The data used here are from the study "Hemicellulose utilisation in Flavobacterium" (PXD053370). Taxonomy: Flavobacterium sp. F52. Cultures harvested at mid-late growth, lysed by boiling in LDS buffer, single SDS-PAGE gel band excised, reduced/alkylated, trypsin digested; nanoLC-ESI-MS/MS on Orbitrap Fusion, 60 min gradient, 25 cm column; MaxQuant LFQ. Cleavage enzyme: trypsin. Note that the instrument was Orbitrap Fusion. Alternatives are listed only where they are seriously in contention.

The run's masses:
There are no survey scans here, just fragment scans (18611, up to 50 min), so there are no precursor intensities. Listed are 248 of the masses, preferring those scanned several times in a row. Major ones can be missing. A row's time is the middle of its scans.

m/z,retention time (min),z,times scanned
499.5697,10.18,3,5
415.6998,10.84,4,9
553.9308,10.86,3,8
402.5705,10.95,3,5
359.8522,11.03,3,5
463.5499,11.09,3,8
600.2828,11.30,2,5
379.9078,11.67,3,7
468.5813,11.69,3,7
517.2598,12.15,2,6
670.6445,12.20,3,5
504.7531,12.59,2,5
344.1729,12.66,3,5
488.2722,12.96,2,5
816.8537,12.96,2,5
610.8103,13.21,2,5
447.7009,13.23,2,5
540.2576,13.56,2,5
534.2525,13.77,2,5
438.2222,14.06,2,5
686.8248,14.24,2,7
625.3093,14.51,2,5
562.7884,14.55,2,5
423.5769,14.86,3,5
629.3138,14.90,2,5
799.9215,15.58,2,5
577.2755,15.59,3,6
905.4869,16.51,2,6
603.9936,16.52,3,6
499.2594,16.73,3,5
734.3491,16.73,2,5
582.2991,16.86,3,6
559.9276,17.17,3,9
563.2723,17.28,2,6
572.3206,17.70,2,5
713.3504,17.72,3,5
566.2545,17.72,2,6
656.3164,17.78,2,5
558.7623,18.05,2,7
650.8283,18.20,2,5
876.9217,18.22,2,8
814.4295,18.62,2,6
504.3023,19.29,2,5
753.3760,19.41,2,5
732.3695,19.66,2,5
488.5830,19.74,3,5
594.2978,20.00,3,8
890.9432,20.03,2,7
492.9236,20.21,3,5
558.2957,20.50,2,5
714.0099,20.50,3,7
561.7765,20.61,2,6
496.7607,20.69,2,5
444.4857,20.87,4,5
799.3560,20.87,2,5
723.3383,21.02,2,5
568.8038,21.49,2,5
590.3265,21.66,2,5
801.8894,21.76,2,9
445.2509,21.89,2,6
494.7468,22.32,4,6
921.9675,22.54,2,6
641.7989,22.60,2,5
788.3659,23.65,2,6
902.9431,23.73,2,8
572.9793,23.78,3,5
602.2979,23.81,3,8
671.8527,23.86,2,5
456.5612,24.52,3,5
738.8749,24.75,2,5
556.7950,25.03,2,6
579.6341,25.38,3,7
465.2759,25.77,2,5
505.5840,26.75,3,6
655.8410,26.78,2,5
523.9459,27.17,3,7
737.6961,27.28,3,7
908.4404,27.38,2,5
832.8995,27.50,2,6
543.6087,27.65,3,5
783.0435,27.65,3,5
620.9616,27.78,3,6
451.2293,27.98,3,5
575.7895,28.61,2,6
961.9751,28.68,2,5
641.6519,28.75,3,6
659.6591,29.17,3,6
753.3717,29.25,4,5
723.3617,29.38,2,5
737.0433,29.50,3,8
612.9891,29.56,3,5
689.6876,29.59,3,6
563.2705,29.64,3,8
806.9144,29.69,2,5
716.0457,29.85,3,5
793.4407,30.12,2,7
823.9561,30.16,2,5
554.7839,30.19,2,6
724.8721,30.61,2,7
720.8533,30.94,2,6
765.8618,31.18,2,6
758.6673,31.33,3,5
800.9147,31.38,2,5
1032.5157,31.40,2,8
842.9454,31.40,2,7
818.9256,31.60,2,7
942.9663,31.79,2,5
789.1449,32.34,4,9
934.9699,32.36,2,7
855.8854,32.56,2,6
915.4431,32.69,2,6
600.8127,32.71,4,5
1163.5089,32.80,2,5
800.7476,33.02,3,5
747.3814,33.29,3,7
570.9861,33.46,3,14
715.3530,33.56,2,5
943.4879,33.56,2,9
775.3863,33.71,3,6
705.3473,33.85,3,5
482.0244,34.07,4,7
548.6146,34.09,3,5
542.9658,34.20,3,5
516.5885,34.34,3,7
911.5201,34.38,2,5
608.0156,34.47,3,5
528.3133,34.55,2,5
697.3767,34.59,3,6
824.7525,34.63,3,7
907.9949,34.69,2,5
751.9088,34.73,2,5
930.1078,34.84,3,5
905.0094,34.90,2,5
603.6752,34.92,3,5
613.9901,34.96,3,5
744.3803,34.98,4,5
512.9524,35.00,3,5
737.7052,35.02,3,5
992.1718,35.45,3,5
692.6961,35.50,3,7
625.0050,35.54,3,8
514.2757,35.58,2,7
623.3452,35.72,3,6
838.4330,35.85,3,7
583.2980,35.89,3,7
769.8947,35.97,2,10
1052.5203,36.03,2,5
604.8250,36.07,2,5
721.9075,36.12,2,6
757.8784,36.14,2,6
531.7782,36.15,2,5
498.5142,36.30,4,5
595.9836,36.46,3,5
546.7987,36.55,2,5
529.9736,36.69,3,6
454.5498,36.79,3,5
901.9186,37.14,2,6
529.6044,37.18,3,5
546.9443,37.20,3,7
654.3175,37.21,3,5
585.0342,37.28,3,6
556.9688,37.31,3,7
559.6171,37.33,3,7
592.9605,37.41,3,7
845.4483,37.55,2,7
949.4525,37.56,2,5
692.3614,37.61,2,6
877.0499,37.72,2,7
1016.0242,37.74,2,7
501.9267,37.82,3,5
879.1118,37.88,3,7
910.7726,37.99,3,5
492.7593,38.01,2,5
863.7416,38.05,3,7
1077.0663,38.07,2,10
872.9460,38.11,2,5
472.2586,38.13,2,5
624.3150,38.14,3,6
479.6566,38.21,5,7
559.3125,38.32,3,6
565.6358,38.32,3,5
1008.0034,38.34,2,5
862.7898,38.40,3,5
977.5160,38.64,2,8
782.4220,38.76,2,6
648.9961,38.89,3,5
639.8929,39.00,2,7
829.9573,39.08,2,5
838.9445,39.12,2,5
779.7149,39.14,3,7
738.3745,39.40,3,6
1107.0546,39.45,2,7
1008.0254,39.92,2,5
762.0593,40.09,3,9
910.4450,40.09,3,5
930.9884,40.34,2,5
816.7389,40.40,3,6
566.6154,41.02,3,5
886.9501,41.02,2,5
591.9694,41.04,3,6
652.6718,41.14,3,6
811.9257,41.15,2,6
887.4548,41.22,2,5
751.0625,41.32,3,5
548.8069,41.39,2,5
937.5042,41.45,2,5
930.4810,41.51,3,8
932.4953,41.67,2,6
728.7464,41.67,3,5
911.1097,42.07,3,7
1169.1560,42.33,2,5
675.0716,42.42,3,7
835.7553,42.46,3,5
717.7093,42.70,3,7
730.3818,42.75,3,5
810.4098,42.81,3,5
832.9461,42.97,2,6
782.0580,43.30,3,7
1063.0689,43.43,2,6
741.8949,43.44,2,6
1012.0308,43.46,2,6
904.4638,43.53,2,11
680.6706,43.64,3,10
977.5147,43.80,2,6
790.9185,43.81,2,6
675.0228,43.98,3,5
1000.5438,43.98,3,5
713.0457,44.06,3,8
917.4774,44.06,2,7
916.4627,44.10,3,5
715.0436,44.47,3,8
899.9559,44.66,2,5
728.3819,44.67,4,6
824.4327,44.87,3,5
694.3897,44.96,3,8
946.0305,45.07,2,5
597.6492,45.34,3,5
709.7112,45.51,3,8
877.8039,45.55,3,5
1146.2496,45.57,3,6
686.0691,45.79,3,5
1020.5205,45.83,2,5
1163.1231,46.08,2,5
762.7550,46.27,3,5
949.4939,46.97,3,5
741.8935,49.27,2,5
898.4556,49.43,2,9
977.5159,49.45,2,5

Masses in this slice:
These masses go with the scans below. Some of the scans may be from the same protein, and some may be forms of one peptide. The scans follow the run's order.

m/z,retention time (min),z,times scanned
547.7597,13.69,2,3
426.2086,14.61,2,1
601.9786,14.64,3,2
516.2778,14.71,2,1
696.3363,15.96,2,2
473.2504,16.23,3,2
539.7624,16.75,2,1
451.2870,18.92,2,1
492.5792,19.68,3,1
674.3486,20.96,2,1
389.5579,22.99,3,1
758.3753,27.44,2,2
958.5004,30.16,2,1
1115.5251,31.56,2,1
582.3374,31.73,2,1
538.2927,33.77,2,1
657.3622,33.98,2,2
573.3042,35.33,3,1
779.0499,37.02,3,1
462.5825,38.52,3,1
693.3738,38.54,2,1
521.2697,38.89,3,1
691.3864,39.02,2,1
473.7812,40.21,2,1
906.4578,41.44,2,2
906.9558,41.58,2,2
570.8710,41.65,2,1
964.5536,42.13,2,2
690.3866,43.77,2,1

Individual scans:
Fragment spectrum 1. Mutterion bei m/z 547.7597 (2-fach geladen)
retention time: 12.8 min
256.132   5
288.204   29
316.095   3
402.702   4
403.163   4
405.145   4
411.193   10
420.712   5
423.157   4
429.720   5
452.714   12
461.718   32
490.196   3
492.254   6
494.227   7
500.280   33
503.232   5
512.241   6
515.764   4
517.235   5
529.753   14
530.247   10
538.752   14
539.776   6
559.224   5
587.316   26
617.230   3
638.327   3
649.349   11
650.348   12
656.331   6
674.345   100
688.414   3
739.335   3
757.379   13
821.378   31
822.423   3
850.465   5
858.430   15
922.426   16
Peak assignments: 288.204 y2 +IR, 500.280 y4 +PD, 587.316 y5 +S, 674.345 y6 +S, 821.378 y7 +M(+15.99), 411.193 y7^2, 922.426 y8 +T, 461.718 y8^2, 512.241 y9^2 +T, 656.331 y6-H2O, 757.379 y7-CH4SO, 858.430 y8-CH4SO, 429.720 y8-CH4SO^2, 452.714 y8-H2O^2, 503.232 y9-H2O^2, 256.132 b3-H2O, 403.163 b4-H2O, 490.196 b5-H2O, 515.764 precursor-CH4SO^2, 538.752 precursor-H2O^2
Shortlist: {"ATTM(+15.99)SSPDIR": 0.99}
From: UDP-N-acetylglucosamine 1-carboxyvinyltransferase (murA, A0ABY0M0L1, Flavobacterium anhuiense)

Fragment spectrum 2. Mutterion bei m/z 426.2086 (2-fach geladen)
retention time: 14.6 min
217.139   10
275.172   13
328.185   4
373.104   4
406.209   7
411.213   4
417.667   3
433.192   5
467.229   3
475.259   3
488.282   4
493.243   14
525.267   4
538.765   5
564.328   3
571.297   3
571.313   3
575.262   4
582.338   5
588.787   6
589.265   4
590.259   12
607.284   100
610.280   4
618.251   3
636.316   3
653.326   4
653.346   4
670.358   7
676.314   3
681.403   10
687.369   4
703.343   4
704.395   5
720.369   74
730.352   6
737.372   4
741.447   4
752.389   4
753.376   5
Peak assignments: 275.172 y3 +GAK, 406.209 y4 +M, 493.243 y5 +S, 607.284 y6 +N, 720.369 y7 +L, 590.259 y6-NH3, 703.343 y7-NH3, 217.139 a2
Shortlist: {"MLNSMGAK": 0.98}
From: UDP-N-acetylglucosamine 1-carboxyvinyltransferase (murA, A0ABY0M0L1, Flavobacterium anhuiense)

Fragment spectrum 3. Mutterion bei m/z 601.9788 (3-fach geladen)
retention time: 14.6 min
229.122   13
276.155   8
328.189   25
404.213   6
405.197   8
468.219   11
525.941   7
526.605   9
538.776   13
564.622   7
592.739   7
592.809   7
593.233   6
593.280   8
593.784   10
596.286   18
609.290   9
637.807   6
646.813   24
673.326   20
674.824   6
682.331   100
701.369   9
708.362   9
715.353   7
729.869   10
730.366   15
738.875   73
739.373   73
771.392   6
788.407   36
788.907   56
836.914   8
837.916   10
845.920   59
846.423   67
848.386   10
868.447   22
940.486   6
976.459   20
Peak assignments: 276.155 y2 +EK, 405.197 y3 +E, 771.392 y6 +HTK, 868.447 y7 +P, 538.776 y9^2 +HA, 596.286 y10^2 +D, 646.813 y11^2 +T, 682.331 y12^2 +A, 738.875 y13^2 +I, 788.407 y14^2 +V, 525.941 y14^3, 845.920 y15^2 +D, 229.122 b2 +ID, 328.189 b3 +V, 637.807 y11-H2O^2, 673.326 y12-H2O^2, 729.869 y13-H2O^2, 730.366 y13-NH3^2, 836.914 y15-H2O^2, 739.373 y13^2+i, 788.907 y14^2+i, 846.423 y15^2+i
Shortlist: {"IDVIATDHAPHTKEEK": 0.99}
From: Allantoinase (allB, A0AAC9GIA2, Flavobacterium anhuiense)

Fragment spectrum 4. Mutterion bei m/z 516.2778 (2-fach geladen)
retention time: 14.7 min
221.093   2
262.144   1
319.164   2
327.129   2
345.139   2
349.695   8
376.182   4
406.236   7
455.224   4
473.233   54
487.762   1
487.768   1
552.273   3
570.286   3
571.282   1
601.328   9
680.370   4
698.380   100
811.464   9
Peak assignments: 319.164 y3 +GDK, 376.182 y4 +G, 473.233 y5 +P, 601.328 y6 +K, 698.380 y7 +P, 349.695 y7^2, 811.464 y8 +I, 406.236 y8^2, 487.768 y9^2 +Y, 221.093 b2 +GY, 455.224 y5-H2O, 680.370 y7-H2O, 327.129 PGGD internal, 552.273 PKPGGD internal
Shortlist: {"GYIPKPGGDK": 0.99}
From: UDP-N-acetylglucosamine 1-carboxyvinyltransferase (murA, A0ABY0M0L1, Flavobacterium anhuiense)

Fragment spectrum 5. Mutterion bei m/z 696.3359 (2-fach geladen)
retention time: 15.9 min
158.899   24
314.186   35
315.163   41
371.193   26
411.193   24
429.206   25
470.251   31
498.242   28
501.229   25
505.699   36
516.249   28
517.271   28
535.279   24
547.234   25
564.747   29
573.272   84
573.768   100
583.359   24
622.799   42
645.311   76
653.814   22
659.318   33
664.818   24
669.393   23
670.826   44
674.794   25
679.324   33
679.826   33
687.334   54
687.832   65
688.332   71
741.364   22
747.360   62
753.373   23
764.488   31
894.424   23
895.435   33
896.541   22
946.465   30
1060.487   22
Peak assignments: 517.271 y5, 747.360 y7 +TE, 894.424 y8 +F, 516.249 y9^2 +H, 573.272 y10^2 +N, 622.799 y11^2 +V, 498.242 b4, 645.311 b5 +F, 1060.487 b9, 315.163 y3-NH3, 429.206 y4-NH3, 564.747 y10-NH3^2, 470.251 a4, 687.334 precursor-H2O^2, 687.832 precursor-NH3^2, 688.332 precursor-NH3^2+i
Shortlist: {"FVNHFTEANQGK": 0.99}

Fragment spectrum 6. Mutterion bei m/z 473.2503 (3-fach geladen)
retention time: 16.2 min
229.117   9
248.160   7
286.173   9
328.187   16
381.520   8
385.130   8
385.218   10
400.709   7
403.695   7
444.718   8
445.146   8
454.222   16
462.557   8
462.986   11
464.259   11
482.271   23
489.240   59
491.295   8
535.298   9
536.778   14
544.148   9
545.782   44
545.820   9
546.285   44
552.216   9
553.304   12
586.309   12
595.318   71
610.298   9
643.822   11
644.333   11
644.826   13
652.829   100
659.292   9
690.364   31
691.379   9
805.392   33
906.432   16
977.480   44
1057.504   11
Against scan 3, this peptide measures about 386.19 Da lighter. Shared peaks include scan 3's b2 and b3. Shifted by that mass, divided by the ion's charge: scan 3's y7 to 482.271 (y4 here), y12^2 to 489.240 (y9^2 here), y13^2 to 545.782 (y10^2 here), y14^2 to 595.318 (y11^2 here), y15^2 to 652.829 (y12^2 here).
Peak assignments: 248.160 y2 +TK, 385.218 y3 +H, 482.271 y4 +P, 553.304 y5 +A, 690.364 y6 +H, 805.392 y7 +D, 906.432 y8 +T, 977.480 y9 +A, 489.240 y9^2, 545.782 y10^2 +I, 595.318 y11^2 +V, 652.829 y12^2 +D, 229.117 b2 +ID, 328.187 b3 +V, 464.259 y4-H2O, 535.298 y5-H2O, 444.718 y8-H2O^2, 536.778 y10-H2O^2, 586.309 y11-H2O^2, 643.822 y12-H2O^2, 286.173 IAT internal, 546.285 y10^2+i
Shortlist: {"IDVIATDHAPHTK": 0.99}
From: Allantoinase (allB, A0AAC9GIA2, Flavobacterium anhuiense)

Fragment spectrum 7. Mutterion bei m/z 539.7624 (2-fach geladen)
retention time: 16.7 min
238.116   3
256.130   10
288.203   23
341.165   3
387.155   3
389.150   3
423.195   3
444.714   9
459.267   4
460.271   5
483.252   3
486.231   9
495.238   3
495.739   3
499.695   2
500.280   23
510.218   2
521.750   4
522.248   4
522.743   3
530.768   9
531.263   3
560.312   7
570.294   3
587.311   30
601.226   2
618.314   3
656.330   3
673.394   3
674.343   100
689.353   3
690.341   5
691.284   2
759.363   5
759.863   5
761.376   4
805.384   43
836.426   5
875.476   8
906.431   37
Relative to scan 1, the neutral mass is about 15.99 Da lighter. The peaks in common include that scan's y2, y4, y5 and y6. Moved by the same mass: scan 1's y7 to 805.384, y8 to 906.431.
Peak assignments: 288.203 y2 +IR, 500.280 y4 +PD, 587.311 y5 +S, 674.343 y6 +S, 805.384 y7 +M, 906.431 y8 +T, 483.252 y4-NH3, 656.330 y6-H2O, 444.714 y8-H2O^2, 495.238 y9-H2O^2, 256.130 b3-H2O, 495.739 y9-H2O^2+i
Shortlist: {"ATTMSSPDIR": 0.99}
From: UDP-N-acetylglucosamine 1-carboxyvinyltransferase (murA, A0ABY0M0L1, Flavobacterium anhuiense)

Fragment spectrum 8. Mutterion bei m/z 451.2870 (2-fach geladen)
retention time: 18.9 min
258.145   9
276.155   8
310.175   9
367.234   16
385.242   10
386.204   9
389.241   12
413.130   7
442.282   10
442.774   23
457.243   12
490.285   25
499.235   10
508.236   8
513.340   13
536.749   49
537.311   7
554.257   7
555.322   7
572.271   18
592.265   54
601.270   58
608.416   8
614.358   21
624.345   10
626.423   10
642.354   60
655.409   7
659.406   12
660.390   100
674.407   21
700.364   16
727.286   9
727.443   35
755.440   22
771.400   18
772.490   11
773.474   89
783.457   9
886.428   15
Peak assignments: 276.155 y2 +EK, 389.241 y3 +I, 490.285 y4 +T, 660.390 y6 +GI, 773.474 y7 +L, 513.340 b5, 626.423 b6 +I, 258.145 y2-H2O, 608.416 b6-H2O, 442.282 precursor-H2O^2, 442.774 precursor-NH3^2, 385.242 LGIT internal
Shortlist: {"KLGITIEK": 0.99}
From: a variant or close relative of UDP-N-acetylglucosamine 1-carboxyvinyltransferase (murA, A0ABY0M0L1, Flavobacterium anhuiense)

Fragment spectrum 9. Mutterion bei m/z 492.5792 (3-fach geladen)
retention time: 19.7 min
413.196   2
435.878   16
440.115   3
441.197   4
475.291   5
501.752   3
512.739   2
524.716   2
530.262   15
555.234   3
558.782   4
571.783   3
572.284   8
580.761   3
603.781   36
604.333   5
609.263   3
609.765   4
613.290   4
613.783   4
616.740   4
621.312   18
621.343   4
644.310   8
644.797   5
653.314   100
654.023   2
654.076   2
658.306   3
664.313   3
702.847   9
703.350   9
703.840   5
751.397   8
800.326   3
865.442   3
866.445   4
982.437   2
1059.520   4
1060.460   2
Peak assignments: 475.291 y4, 604.333 y5 +E, 751.397 y6 +F, 865.442 y7 +N, 501.752 y8^2 +H, 1059.520 y9 +G, 530.262 y9^2, 603.781 y10^2 +M(+15.99), 653.314 y11^2 +V, 435.878 y11^3, 702.847 y12^2 +V, 571.783 y10-CH4SO^2, 621.312 y11-CH4SO^2, 644.310 y11-H2O^2, 644.797 y11-NH3^2, 703.350 y12^2+i
Shortlist: {"AVVM(+15.99)GHNFESQLK": 0.99}
From: UDP-N-acetylglucosamine 1-carboxyvinyltransferase (murA, A0ABY0M0L1, Flavobacterium anhuiense)

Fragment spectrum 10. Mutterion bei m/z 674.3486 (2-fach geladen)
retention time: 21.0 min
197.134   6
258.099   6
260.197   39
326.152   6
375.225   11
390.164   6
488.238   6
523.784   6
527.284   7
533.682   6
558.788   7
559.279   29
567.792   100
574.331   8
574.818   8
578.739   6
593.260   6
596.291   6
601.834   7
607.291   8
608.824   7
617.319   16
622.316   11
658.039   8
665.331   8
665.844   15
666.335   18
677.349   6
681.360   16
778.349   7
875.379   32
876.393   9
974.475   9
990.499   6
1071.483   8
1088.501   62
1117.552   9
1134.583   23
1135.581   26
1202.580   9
Peak assignments: 260.197 y2 +LK, 375.225 y3 +D, 1134.583 y9, 567.792 y9^2, 617.319 y10^2 +V, 681.360 b6, 1088.501 b9 +YED, 1117.552 y9-NH3, 558.788 y9-H2O^2, 559.279 y9-NH3^2, 608.824 y10-NH3^2, 1071.483 b9-NH3, 665.331 precursor-H2O^2, 665.844 precursor-NH3^2, 1135.581 y9+i
Shortlist: {"NVPVRDYEDLK": 0.99}

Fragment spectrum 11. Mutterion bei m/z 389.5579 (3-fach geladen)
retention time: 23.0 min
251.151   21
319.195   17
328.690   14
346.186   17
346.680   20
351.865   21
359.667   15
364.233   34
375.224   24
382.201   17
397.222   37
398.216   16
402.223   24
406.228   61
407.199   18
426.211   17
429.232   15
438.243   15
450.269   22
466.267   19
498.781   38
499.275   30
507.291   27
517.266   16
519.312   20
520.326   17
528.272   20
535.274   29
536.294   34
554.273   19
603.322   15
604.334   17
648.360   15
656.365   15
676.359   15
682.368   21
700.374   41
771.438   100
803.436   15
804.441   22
Peak assignments: 319.195 y3 +TAK, 406.228 y4 +S, 519.312 y5 +L, 656.365 y6 +H, 328.690 y6^2, 803.436 y7 +F, 402.223 y7^2, 351.865 y9^3 +HI, 251.151 b2 +LH, 364.233 b3 +I, 648.360 b5 +FH, 398.216 HIF internal, 535.274 HIFH internal
Shortlist: {"LHIFHLSTAK": 0.99}
From: Allantoinase (allB, A0AAC9GIA2, Flavobacterium anhuiense)

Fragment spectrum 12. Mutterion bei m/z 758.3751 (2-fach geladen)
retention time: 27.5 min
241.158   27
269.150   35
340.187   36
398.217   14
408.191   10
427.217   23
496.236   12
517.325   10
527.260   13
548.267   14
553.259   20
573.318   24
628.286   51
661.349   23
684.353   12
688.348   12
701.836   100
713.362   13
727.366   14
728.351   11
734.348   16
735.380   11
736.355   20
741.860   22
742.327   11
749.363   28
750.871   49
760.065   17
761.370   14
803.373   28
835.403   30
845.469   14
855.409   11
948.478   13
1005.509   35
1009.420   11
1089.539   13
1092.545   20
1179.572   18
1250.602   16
Peak assignments: 548.267 y5, 661.349 y6 +I, 845.469 y8 +AI, 1089.539 y10 +ED, 701.836 y13^2 +PDT, 427.217 b4, 742.327 b7 +EDA, 855.409 b8 +I
Shortlist: {"LPDTEDAIITDNAK": 0.90}
From: DNA segregation ATPase FtsK/SpoIIIE, S-DNA-T family (SAMN02927916_1805, A0ABY0LNP1, Flavobacterium anhuiense)

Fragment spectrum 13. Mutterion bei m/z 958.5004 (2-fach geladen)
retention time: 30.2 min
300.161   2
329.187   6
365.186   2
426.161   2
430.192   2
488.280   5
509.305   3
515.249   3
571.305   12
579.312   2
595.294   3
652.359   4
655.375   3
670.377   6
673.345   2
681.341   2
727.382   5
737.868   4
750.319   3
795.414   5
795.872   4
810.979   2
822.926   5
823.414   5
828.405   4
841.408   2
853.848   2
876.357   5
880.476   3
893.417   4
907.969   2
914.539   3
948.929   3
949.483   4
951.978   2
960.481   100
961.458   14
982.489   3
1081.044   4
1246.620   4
Peak assignments: 365.186 y3 +SMK, 595.294 y5 +MV, 1246.620 y11, 673.345 y12^2 +V, 737.868 y13^2 +E, 822.926 y15^2 +GI, 329.187 b4, 571.305 b6 +IE, 670.377 b7 +V, 652.359 b7-H2O, 949.483 precursor-H2O^2
Shortlist: {"GTIGIEVPNKNPTMVSMK": 0.90}
From: DNA segregation ATPase FtsK/SpoIIIE, S-DNA-T family (SAMN02927916_1805, A0ABY0LNP1, Flavobacterium anhuiense)

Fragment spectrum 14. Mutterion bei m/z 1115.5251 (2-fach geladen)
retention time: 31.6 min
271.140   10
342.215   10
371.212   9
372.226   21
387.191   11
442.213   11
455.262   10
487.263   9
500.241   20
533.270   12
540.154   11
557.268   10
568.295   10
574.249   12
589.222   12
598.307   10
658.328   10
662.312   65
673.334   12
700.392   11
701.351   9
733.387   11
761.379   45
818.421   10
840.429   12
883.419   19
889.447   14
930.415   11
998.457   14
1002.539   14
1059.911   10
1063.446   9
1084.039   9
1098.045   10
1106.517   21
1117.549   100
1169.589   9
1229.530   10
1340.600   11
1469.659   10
Peak assignments: 372.226 y3 +PQK, 883.419 y8, 998.457 y9 +D, 1340.600 y12 +IDN, 930.415 y17^2, 271.140 b3 +GNV, 662.312 b6 +VEY, 761.379 b7 +V, 889.447 b9 +GA, 1002.539 b10 +I, 1117.549 b11 +D, 733.387 a7, 1106.517 precursor-NH3^2
Shortlist: {"GNVVEYVGAIDNDPEGNNPQK at M+1": 0.95}
From: Peroxiredoxin (SAMN02927916_4089, A0ABY0M1R1, Flavobacterium anhuiense)

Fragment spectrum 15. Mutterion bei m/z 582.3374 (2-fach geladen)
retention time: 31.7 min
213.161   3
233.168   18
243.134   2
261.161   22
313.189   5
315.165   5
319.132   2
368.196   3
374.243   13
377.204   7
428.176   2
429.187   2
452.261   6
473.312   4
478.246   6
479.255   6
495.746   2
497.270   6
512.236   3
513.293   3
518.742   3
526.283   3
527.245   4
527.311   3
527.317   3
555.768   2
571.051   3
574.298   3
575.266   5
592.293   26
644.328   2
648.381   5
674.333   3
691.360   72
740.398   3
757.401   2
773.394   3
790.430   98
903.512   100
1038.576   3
Peak assignments: 377.204 y3 +TEK, 478.246 y4 +T, 592.293 y5 +N, 691.360 y6 +V, 790.430 y7 +V, 903.512 y8 +I, 452.261 y8^2, 261.161 b2 +FI, 374.243 b3 +I, 473.312 b4 +V, 575.266 y5-NH3, 674.333 y6-NH3, 213.161 IV internal, 313.189 VVN internal, 315.165 VNT internal
Shortlist: {"FIIVVNTTEK": 0.99}
From: Acetolactate synthase small subunit (NU08_2232, A0A444VYS1, Flavobacterium anhuiense)

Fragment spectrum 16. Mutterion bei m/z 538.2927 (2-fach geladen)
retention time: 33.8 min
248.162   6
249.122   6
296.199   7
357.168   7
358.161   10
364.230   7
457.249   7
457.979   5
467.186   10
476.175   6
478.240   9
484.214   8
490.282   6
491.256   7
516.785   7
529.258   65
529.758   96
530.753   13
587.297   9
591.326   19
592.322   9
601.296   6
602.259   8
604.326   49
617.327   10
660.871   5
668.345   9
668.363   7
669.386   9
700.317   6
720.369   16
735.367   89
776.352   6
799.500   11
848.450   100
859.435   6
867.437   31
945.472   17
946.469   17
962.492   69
Peak assignments: 248.162 y2 +TK, 490.282 y4 +EL, 604.326 y5 +N, 735.367 y6 +M, 848.450 y7 +L, 962.492 y8 +N, 587.297 y5-NH3, 945.472 y8-NH3, 946.469 y8-NH3+i
Shortlist: {"INLMNELTK": 0.99}
From: Signal recognition particle receptor FtsY (ftsY, A0A444W450, Flavobacterium anhuiense)

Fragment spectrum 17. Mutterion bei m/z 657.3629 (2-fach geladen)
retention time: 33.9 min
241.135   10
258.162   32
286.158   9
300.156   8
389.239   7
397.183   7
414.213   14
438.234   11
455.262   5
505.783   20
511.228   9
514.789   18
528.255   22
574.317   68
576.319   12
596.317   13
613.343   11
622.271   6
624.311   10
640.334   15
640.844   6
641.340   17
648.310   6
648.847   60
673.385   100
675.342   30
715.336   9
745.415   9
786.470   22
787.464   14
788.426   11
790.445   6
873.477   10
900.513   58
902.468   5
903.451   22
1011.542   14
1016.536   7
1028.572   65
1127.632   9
Peak assignments: 389.239 y3 +IEK, 574.317 y5 +GQ, 673.385 y6 +V, 786.470 y7 +I, 900.513 y8 +N, 1028.572 y9 +Q, 514.789 y9^2, 1127.632 y10 +V, 414.213 b3 +WVQ, 528.255 b4 +N, 641.340 b5 +I, 1011.542 y9-NH3, 505.783 y9-H2O^2, 397.183 b3-NH3, 511.228 b4-NH3, 624.311 b5-NH3, 258.162 a2, 613.343 a5, 648.847 precursor-NH3^2, 455.262 VQNI internal
Shortlist: {"WVQNIVGQIEK": 0.99}
From: Acetolactate synthase small subunit (NU08_2232, A0A444VYS1, Flavobacterium anhuiense)

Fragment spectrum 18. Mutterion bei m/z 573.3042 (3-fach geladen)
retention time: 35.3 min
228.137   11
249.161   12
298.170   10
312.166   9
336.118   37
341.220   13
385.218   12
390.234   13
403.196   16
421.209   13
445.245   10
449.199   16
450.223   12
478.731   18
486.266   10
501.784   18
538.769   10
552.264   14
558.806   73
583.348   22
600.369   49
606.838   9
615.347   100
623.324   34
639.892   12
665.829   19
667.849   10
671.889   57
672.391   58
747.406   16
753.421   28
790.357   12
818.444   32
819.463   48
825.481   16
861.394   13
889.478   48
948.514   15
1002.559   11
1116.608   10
Peak assignments: 819.463 y8, 948.514 y9 +E, 385.218 b3 +RLD, 486.266 b4 +T, 623.324 b5 +H, 312.166 b5^2, 450.223 b7^2 +FE, 478.731 b8^2 +G, 552.264 b9^2 +F, 665.829 b11^2 +IN, 341.220 INL internal
Shortlist: {"RLDTHFEGFINLGAK": 0.99}
From: UDP-N-acetylglucosamine 1-carboxyvinyltransferase (murA, A0ABY0M0L1, Flavobacterium anhuiense)

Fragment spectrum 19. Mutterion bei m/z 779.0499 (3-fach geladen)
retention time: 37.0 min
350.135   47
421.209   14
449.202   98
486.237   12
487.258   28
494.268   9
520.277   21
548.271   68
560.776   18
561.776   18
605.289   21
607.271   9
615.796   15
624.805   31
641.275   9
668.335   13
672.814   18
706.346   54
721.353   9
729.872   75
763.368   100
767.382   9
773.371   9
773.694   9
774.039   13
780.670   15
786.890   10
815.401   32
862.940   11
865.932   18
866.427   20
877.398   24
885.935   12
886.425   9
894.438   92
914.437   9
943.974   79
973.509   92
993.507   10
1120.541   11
Peak assignments: 494.268 y4, 973.509 y9, 487.258 y9^2, 1120.541 y10 +M(+15.99), 560.776 y10^2, 624.805 y11^2 +Q, 729.872 y13^2 +PI, 786.890 y14^2 +N, 815.401 y15^2 +G, 865.932 y16^2 +T, 894.438 y17^2 +G, 943.974 y18^2 +V, 993.507 y19^2 +V, 350.135 b3 +GYE, 449.202 b4 +V, 548.271 b5 +V, 605.289 b6 +G, 706.346 b7 +T, 763.368 b8 +G, 877.398 b9 +N, 615.796 y11-H2O^2, 721.353 y13-NH3^2, 885.935 y17-NH3^2, 421.209 a4, 520.277 a5, 773.371 precursor-NH3^3, 486.237 PIQM(+15.99) internal, 866.427 y16^2+i
Shortlist: {"GYEVVGTGNPIQM(+15.99)PIGPDVYGR": 0.99}

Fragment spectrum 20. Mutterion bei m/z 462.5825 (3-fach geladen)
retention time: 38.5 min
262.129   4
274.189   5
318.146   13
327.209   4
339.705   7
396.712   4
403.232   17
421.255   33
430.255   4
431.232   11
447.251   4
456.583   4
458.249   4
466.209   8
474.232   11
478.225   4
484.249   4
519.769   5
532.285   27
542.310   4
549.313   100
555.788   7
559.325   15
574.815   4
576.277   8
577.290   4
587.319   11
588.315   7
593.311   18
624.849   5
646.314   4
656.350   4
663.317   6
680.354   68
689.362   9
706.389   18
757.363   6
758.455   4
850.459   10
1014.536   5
Peak assignments: 274.189 y2 +VR, 421.255 y3 +F, 549.313 y4 +Q, 680.354 y5 +M, 850.459 y7 +GI, 555.788 y9^2 +PY, 593.311 b5, 706.389 b6 +I, 532.285 y4-NH3, 576.277 b5-NH3, 689.362 b6-NH3, 456.583 precursor-H2O^3, 318.146 PYG internal
Shortlist: {"FKPYGIMQFVR": 0.99}
From: Acetolactate synthase small subunit (NU08_2232, A0A444VYS1, Flavobacterium anhuiense)

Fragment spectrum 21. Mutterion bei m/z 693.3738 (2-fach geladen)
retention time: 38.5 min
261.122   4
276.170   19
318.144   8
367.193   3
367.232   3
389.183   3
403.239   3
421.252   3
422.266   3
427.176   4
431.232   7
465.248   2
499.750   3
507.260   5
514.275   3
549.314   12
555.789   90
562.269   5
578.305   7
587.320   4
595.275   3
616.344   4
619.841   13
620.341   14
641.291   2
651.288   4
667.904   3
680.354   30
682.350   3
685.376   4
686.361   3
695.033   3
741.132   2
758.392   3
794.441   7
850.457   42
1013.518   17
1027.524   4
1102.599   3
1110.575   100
The same neutral mass as scan 20, in a different charge state and at about the same time. Shared peaks include scan 20's y3, y4, y5, y7 and y9^2.
Peak assignments: 421.252 y3 +FVR, 549.314 y4 +Q, 680.354 y5 +M, 850.457 y7 +GI, 1013.518 y8 +Y, 507.260 y8^2, 1110.575 y9 +P, 555.789 y9^2, 619.841 y10^2 +K, 276.170 b2 +FK, 261.122 PY internal, 318.144 PYG internal, 562.269 PYGIM internal, 620.341 y10^2+i
Shortlist: {"FKPYGIMQFVR": 0.99}
From: Acetolactate synthase small subunit (NU08_2232, A0A444VYS1, Flavobacterium anhuiense)

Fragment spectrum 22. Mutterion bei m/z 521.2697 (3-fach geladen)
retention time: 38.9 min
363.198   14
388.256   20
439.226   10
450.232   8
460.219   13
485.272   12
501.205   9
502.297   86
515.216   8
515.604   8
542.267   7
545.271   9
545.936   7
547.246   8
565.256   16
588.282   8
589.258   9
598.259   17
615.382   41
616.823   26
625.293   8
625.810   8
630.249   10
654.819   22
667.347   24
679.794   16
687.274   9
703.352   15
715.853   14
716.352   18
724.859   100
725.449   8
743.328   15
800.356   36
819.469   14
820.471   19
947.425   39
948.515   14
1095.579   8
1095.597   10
Peak assignments: 388.256 y4, 502.297 y5 +N, 615.382 y6 +I, 819.469 y8 +GF, 948.515 y9 +E, 1095.579 y10 +F, 616.823 y11^2 +H, 667.347 y12^2 +T, 724.859 y13^2 +D, 743.328 b6, 800.356 b7 +G, 947.425 b8 +F, 485.272 y5-NH3, 715.853 y13-H2O^2, 716.352 y13-NH3^2, 501.205 DTHF internal
Shortlist: {"LDTHFEGFINLGAK": 0.99}
From: UDP-N-acetylglucosamine 1-carboxyvinyltransferase (murA, A0ABY0M0L1, Flavobacterium anhuiense)

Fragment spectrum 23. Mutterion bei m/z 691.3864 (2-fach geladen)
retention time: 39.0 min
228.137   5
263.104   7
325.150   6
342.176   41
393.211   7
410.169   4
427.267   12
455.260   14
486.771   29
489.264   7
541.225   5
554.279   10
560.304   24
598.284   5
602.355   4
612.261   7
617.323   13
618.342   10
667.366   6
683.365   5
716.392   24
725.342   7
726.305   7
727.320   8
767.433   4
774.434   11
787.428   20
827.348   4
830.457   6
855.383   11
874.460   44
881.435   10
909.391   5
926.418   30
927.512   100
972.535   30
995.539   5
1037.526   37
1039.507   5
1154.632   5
Peak assignments: 489.264 y4, 602.355 y5 +I, 830.457 y7 +DI, 927.512 y8 +P, 1154.632 y10 +NI, 228.137 b2 +IN, 342.176 b3 +N, 455.260 b4 +I, 325.150 b3-NH3, 427.267 a4, 554.279 PDIID internal, 667.366 PDIIDI internal
Shortlist: {"INNIPDIIDINK": 0.99}
From: UDP-N-acetylglucosamine 1-carboxyvinyltransferase (murA, A0ABY0M0L1, Flavobacterium anhuiense)

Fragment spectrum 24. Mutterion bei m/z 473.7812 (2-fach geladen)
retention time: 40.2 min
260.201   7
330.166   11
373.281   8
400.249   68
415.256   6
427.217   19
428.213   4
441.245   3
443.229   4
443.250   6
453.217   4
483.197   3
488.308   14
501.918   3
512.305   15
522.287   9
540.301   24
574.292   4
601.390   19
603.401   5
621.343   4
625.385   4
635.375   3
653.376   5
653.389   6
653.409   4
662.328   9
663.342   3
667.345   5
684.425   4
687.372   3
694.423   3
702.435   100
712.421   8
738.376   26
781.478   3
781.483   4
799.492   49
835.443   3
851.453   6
Peak assignments: 260.201 y2 +LK, 373.281 y3 +L, 488.308 y4 +D, 601.390 y5 +I, 702.435 y6 +T, 799.492 y7 +P, 400.249 y7^2, 574.292 b5, 687.372 b6 +L, 684.425 y6-H2O, 781.483 y7-H2O, 441.245 b4-H2O, 330.166 TID internal, 427.217 PTID internal, 443.250 TIDL internal, 540.301 PTIDL internal, 653.389 PTIDLL internal
Shortlist: {"FPTIDLLK": 0.99}
From: DNA segregation ATPase FtsK/SpoIIIE, S-DNA-T family (SAMN02927916_1805, A0ABY0LNP1, Flavobacterium anhuiense)

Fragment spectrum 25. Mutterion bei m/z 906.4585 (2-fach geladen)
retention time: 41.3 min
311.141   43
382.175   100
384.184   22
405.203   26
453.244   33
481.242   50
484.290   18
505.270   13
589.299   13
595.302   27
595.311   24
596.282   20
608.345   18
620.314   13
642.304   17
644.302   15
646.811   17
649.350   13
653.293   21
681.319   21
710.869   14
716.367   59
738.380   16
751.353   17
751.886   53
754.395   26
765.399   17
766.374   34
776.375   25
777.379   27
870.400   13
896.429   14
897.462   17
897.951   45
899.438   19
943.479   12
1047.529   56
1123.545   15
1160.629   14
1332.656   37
Peak assignments: 405.203 y3 +TER, 311.141 b2 +FY, 382.175 b3 +A, 481.242 b4 +V, 596.282 b5 +D, 653.293 b6 +G, 766.374 b7 +I, 738.380 a7, 897.462 precursor-H2O^2, 897.951 precursor-NH3^2
Shortlist: {"FYAVDGIGTIEQITER": 0.90}

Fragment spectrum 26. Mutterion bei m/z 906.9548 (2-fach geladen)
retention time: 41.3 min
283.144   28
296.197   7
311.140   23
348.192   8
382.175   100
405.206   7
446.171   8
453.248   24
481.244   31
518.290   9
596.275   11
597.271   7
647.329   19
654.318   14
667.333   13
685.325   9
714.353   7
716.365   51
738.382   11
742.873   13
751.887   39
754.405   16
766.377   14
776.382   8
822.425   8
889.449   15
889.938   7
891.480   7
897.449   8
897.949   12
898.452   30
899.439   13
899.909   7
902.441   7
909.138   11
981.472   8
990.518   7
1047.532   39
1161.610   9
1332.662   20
Compared with scan 25, this peptide measures about 0.99 Da heavier. Recurring here: scan 25's b2, b3, b4, b5, b7 and y3.
Peak assignments: 405.206 y3 +TER, 518.290 y4 +I, 647.329 y5 +Q(+0.98), 776.382 y6 +E, 889.449 y7 +I, 990.518 y8 +T, 1047.532 y9 +G, 1332.662 y12 +DGI, 716.365 y13^2 +V, 751.887 y14^2 +A, 311.140 b2 +FY, 382.175 b3 +A, 481.244 b4 +V, 596.275 b5 +D, 766.377 b7 +GI, 742.873 y14-H2O^2, 283.144 a2, 453.248 a4, 738.382 a7, 897.949 precursor-H2O^2, 898.452 precursor-NH3^2
Shortlist: {"FYAVDGIGTIEQ(+0.98)ITER": 0.99}

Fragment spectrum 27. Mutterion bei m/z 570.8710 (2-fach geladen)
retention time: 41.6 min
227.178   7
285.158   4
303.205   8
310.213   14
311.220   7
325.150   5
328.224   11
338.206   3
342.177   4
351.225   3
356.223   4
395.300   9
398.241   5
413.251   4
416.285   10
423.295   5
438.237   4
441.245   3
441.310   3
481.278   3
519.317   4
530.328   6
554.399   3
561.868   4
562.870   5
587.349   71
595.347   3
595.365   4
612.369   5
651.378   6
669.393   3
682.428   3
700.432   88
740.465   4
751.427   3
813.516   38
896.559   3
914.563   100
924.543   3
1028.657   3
Peak assignments: 303.205 y3 +GVK, 416.285 y4 +L, 530.328 y5 +N, 587.349 y6 +G, 700.432 y7 +L, 813.516 y8 +L, 914.563 y9 +T, 227.178 b2 +LI, 328.224 b3 +T, 441.310 b4 +L, 896.559 y9-H2O, 310.213 b3-H2O, 423.295 b4-H2O, 561.868 precursor-H2O^2, 342.177 GNLG internal, 398.241 LLGN internal
Shortlist: {"LITLLGNLGVK": 0.99}
From: UDP-N-acetylglucosamine 1-carboxyvinyltransferase (murA, A0ABY0M0L1, Flavobacterium anhuiense)

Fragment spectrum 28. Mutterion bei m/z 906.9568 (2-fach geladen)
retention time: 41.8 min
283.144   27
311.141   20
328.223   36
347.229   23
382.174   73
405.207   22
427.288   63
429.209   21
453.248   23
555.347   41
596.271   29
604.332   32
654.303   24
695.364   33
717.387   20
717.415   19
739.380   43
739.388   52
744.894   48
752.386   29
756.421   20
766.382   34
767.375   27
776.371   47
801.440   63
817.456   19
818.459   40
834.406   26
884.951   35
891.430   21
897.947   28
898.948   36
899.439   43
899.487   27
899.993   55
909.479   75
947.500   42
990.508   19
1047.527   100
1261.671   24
The same precursor as scan 26 and at about the same time. Recurring here: that scan's b2, b3, b5, b7, y3, y6, y8 and y9.
Peak assignments: 405.207 y3 +TER, 776.371 y6 +EQ(+0.98)I, 990.508 y8 +TI, 1047.527 y9 +G, 311.141 b2 +FY, 382.174 b3 +A, 596.271 b5 +VD, 766.382 b7 +GI, 283.144 a2, 897.947 precursor-H2O^2
Shortlist: {"FYAVDGIGTIEQ(+0.98)ITER": 0.80, "none of these": 0.20}

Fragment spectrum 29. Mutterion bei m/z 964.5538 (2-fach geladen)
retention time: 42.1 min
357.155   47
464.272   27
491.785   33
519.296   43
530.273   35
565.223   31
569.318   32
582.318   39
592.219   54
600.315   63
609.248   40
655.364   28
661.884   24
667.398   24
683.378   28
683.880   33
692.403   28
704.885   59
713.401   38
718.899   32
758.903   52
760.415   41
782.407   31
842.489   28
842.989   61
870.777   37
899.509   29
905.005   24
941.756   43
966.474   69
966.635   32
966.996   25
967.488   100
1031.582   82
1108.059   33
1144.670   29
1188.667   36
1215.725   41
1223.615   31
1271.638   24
Peak assignments: 1031.582 y9, 1144.670 y10 +I, 1215.725 y11 +A, 842.489 y15^2, 600.315 b5, 713.401 b6 +I
Shortlist: {"MIINQIAIPDKLNLFGK": 0.90}

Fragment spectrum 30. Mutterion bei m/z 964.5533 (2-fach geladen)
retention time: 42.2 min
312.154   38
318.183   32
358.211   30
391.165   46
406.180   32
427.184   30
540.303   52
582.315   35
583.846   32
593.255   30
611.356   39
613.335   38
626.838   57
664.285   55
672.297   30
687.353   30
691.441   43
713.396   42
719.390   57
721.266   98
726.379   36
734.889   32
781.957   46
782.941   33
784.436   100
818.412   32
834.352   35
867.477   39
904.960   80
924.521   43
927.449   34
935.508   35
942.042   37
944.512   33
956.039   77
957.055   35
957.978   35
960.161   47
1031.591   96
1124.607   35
Peak assignments: 1031.591 y9, 358.211 b3 +MII, 713.396 b6 +NQI, 784.436 b7 +A, 582.315 b5-H2O, 956.039 precursor-NH3^2, 318.183 LFG internal
Shortlist: {"MIINQIAIPDKLNLFGK": 0.90}

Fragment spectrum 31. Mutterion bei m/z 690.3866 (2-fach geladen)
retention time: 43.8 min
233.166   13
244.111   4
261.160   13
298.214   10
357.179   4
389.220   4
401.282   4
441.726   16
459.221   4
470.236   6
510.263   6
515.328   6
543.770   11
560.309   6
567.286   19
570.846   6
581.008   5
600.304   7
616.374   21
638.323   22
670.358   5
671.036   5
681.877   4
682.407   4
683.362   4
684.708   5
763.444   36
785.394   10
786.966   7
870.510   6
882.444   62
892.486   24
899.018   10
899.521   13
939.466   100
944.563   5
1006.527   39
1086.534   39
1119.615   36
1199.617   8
Peak assignments: 401.282 y3 +LIR, 515.328 y4 +N, 616.374 y5 +T, 763.444 y6 +F, 892.486 y7 +E, 1006.527 y8 +N, 1119.615 y9 +L, 560.309 y9^2, 261.160 b2 +FI, 600.304 b5-NH3, 233.166 a2, 681.877 precursor-NH3^2
Shortlist: {"FILNEFTNLIR": 0.99}
From: Predicted glycosyl hydrolase, GH43/DUF377 family (SAMN02927916_0022, A0ABY0M4S0, Flavobacterium anhuiense)

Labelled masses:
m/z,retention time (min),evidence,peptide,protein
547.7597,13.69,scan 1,ATTM(+15.99)SSPDIR,murA
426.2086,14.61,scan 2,MLNSMGAK,murA
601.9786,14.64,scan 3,IDVIATDHAPHTKEEK,allB
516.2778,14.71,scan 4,GYIPKPGGDK,murA
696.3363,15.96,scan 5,FVNHFTEANQGK,-
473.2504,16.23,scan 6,IDVIATDHAPHTK,allB
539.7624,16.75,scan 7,ATTMSSPDIR,murA
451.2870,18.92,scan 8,KLGITIEK,a variant or close relative of murA
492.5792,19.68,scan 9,AVVM(+15.99)GHNFESQLK,murA
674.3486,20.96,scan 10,NVPVRDYEDLK,-
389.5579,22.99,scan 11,LHIFHLSTAK,allB
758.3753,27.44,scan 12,LPDTEDAIITDNAK,"DNA segregation ATPase FtsK/SpoIIIE, S-DNA-T family (A0ABY0LNP1)"
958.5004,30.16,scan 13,GTIGIEVPNKNPTMVSMK,"DNA segregation ATPase FtsK/SpoIIIE, S-DNA-T family (A0ABY0LNP1)"
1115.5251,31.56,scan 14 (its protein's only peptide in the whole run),GNVVEYVGAIDNDPEGNNPQK at M+1,Peroxiredoxin (A0ABY0M1R1) (rests on one peptide)
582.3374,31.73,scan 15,FIIVVNTTEK,Acetolactate synthase small subunit (A0A444VYS1)
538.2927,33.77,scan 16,INLMNELTK,ftsY
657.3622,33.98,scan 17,WVQNIVGQIEK,Acetolactate synthase small subunit (A0A444VYS1)
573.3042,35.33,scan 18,RLDTHFEGFINLGAK,murA
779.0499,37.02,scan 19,GYEVVGTGNPIQM(+15.99)PIGPDVYGR,-
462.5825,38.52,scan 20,FKPYGIMQFVR,Acetolactate synthase small subunit (A0A444VYS1)
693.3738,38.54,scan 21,FKPYGIMQFVR,Acetolactate synthase small subunit (A0A444VYS1)
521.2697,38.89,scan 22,LDTHFEGFINLGAK,murA
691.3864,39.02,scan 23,INNIPDIIDINK,murA
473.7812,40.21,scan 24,FPTIDLLK,"DNA segregation ATPase FtsK/SpoIIIE, S-DNA-T family (A0ABY0LNP1)"
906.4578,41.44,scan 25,FYAVDGIGTIEQITER,-
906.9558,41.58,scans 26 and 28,FYAVDGIGTIEQ(+0.98)ITER,-
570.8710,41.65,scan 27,LITLLGNLGVK,murA
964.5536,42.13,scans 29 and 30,MIINQIAIPDKLNLFGK,-
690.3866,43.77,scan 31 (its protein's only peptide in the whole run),FILNEFTNLIR,"Predicted glycosyl hydrolase, GH43/DUF377 family (A0ABY0M4S0) (rests on one peptide)"

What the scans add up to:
- Scans 1, 2, 4, 7, 8, 9, 18, 22, 23 and 27: 9 peptides of UDP-N-acetylglucosamine 1-carboxyvinyltransferase (murA, A0ABY0M0L1, Flavobacterium anhuiense) or of its close relatives.
- Scans 3, 6 and 11: 3 peptides of Allantoinase (allB, A0AAC9GIA2, Flavobacterium anhuiense). These scans cover residues 233-242 and 305-320 of its 446 residues.
- Scans 12, 13 and 24: 3 peptides of DNA segregation ATPase FtsK/SpoIIIE, S-DNA-T family (SAMN02927916_1805, A0ABY0LNP1, Flavobacterium anhuiense). These scans cover residues 331-338, 423-440 and 534-547 of its 819 residues.
- Scans 15, 17, 20 and 21: 3 peptides of Acetolactate synthase small subunit (NU08_2232, A0A444VYS1, Flavobacterium anhuiense). These scans cover residues 49-69 and 142-152 of its 173 residues.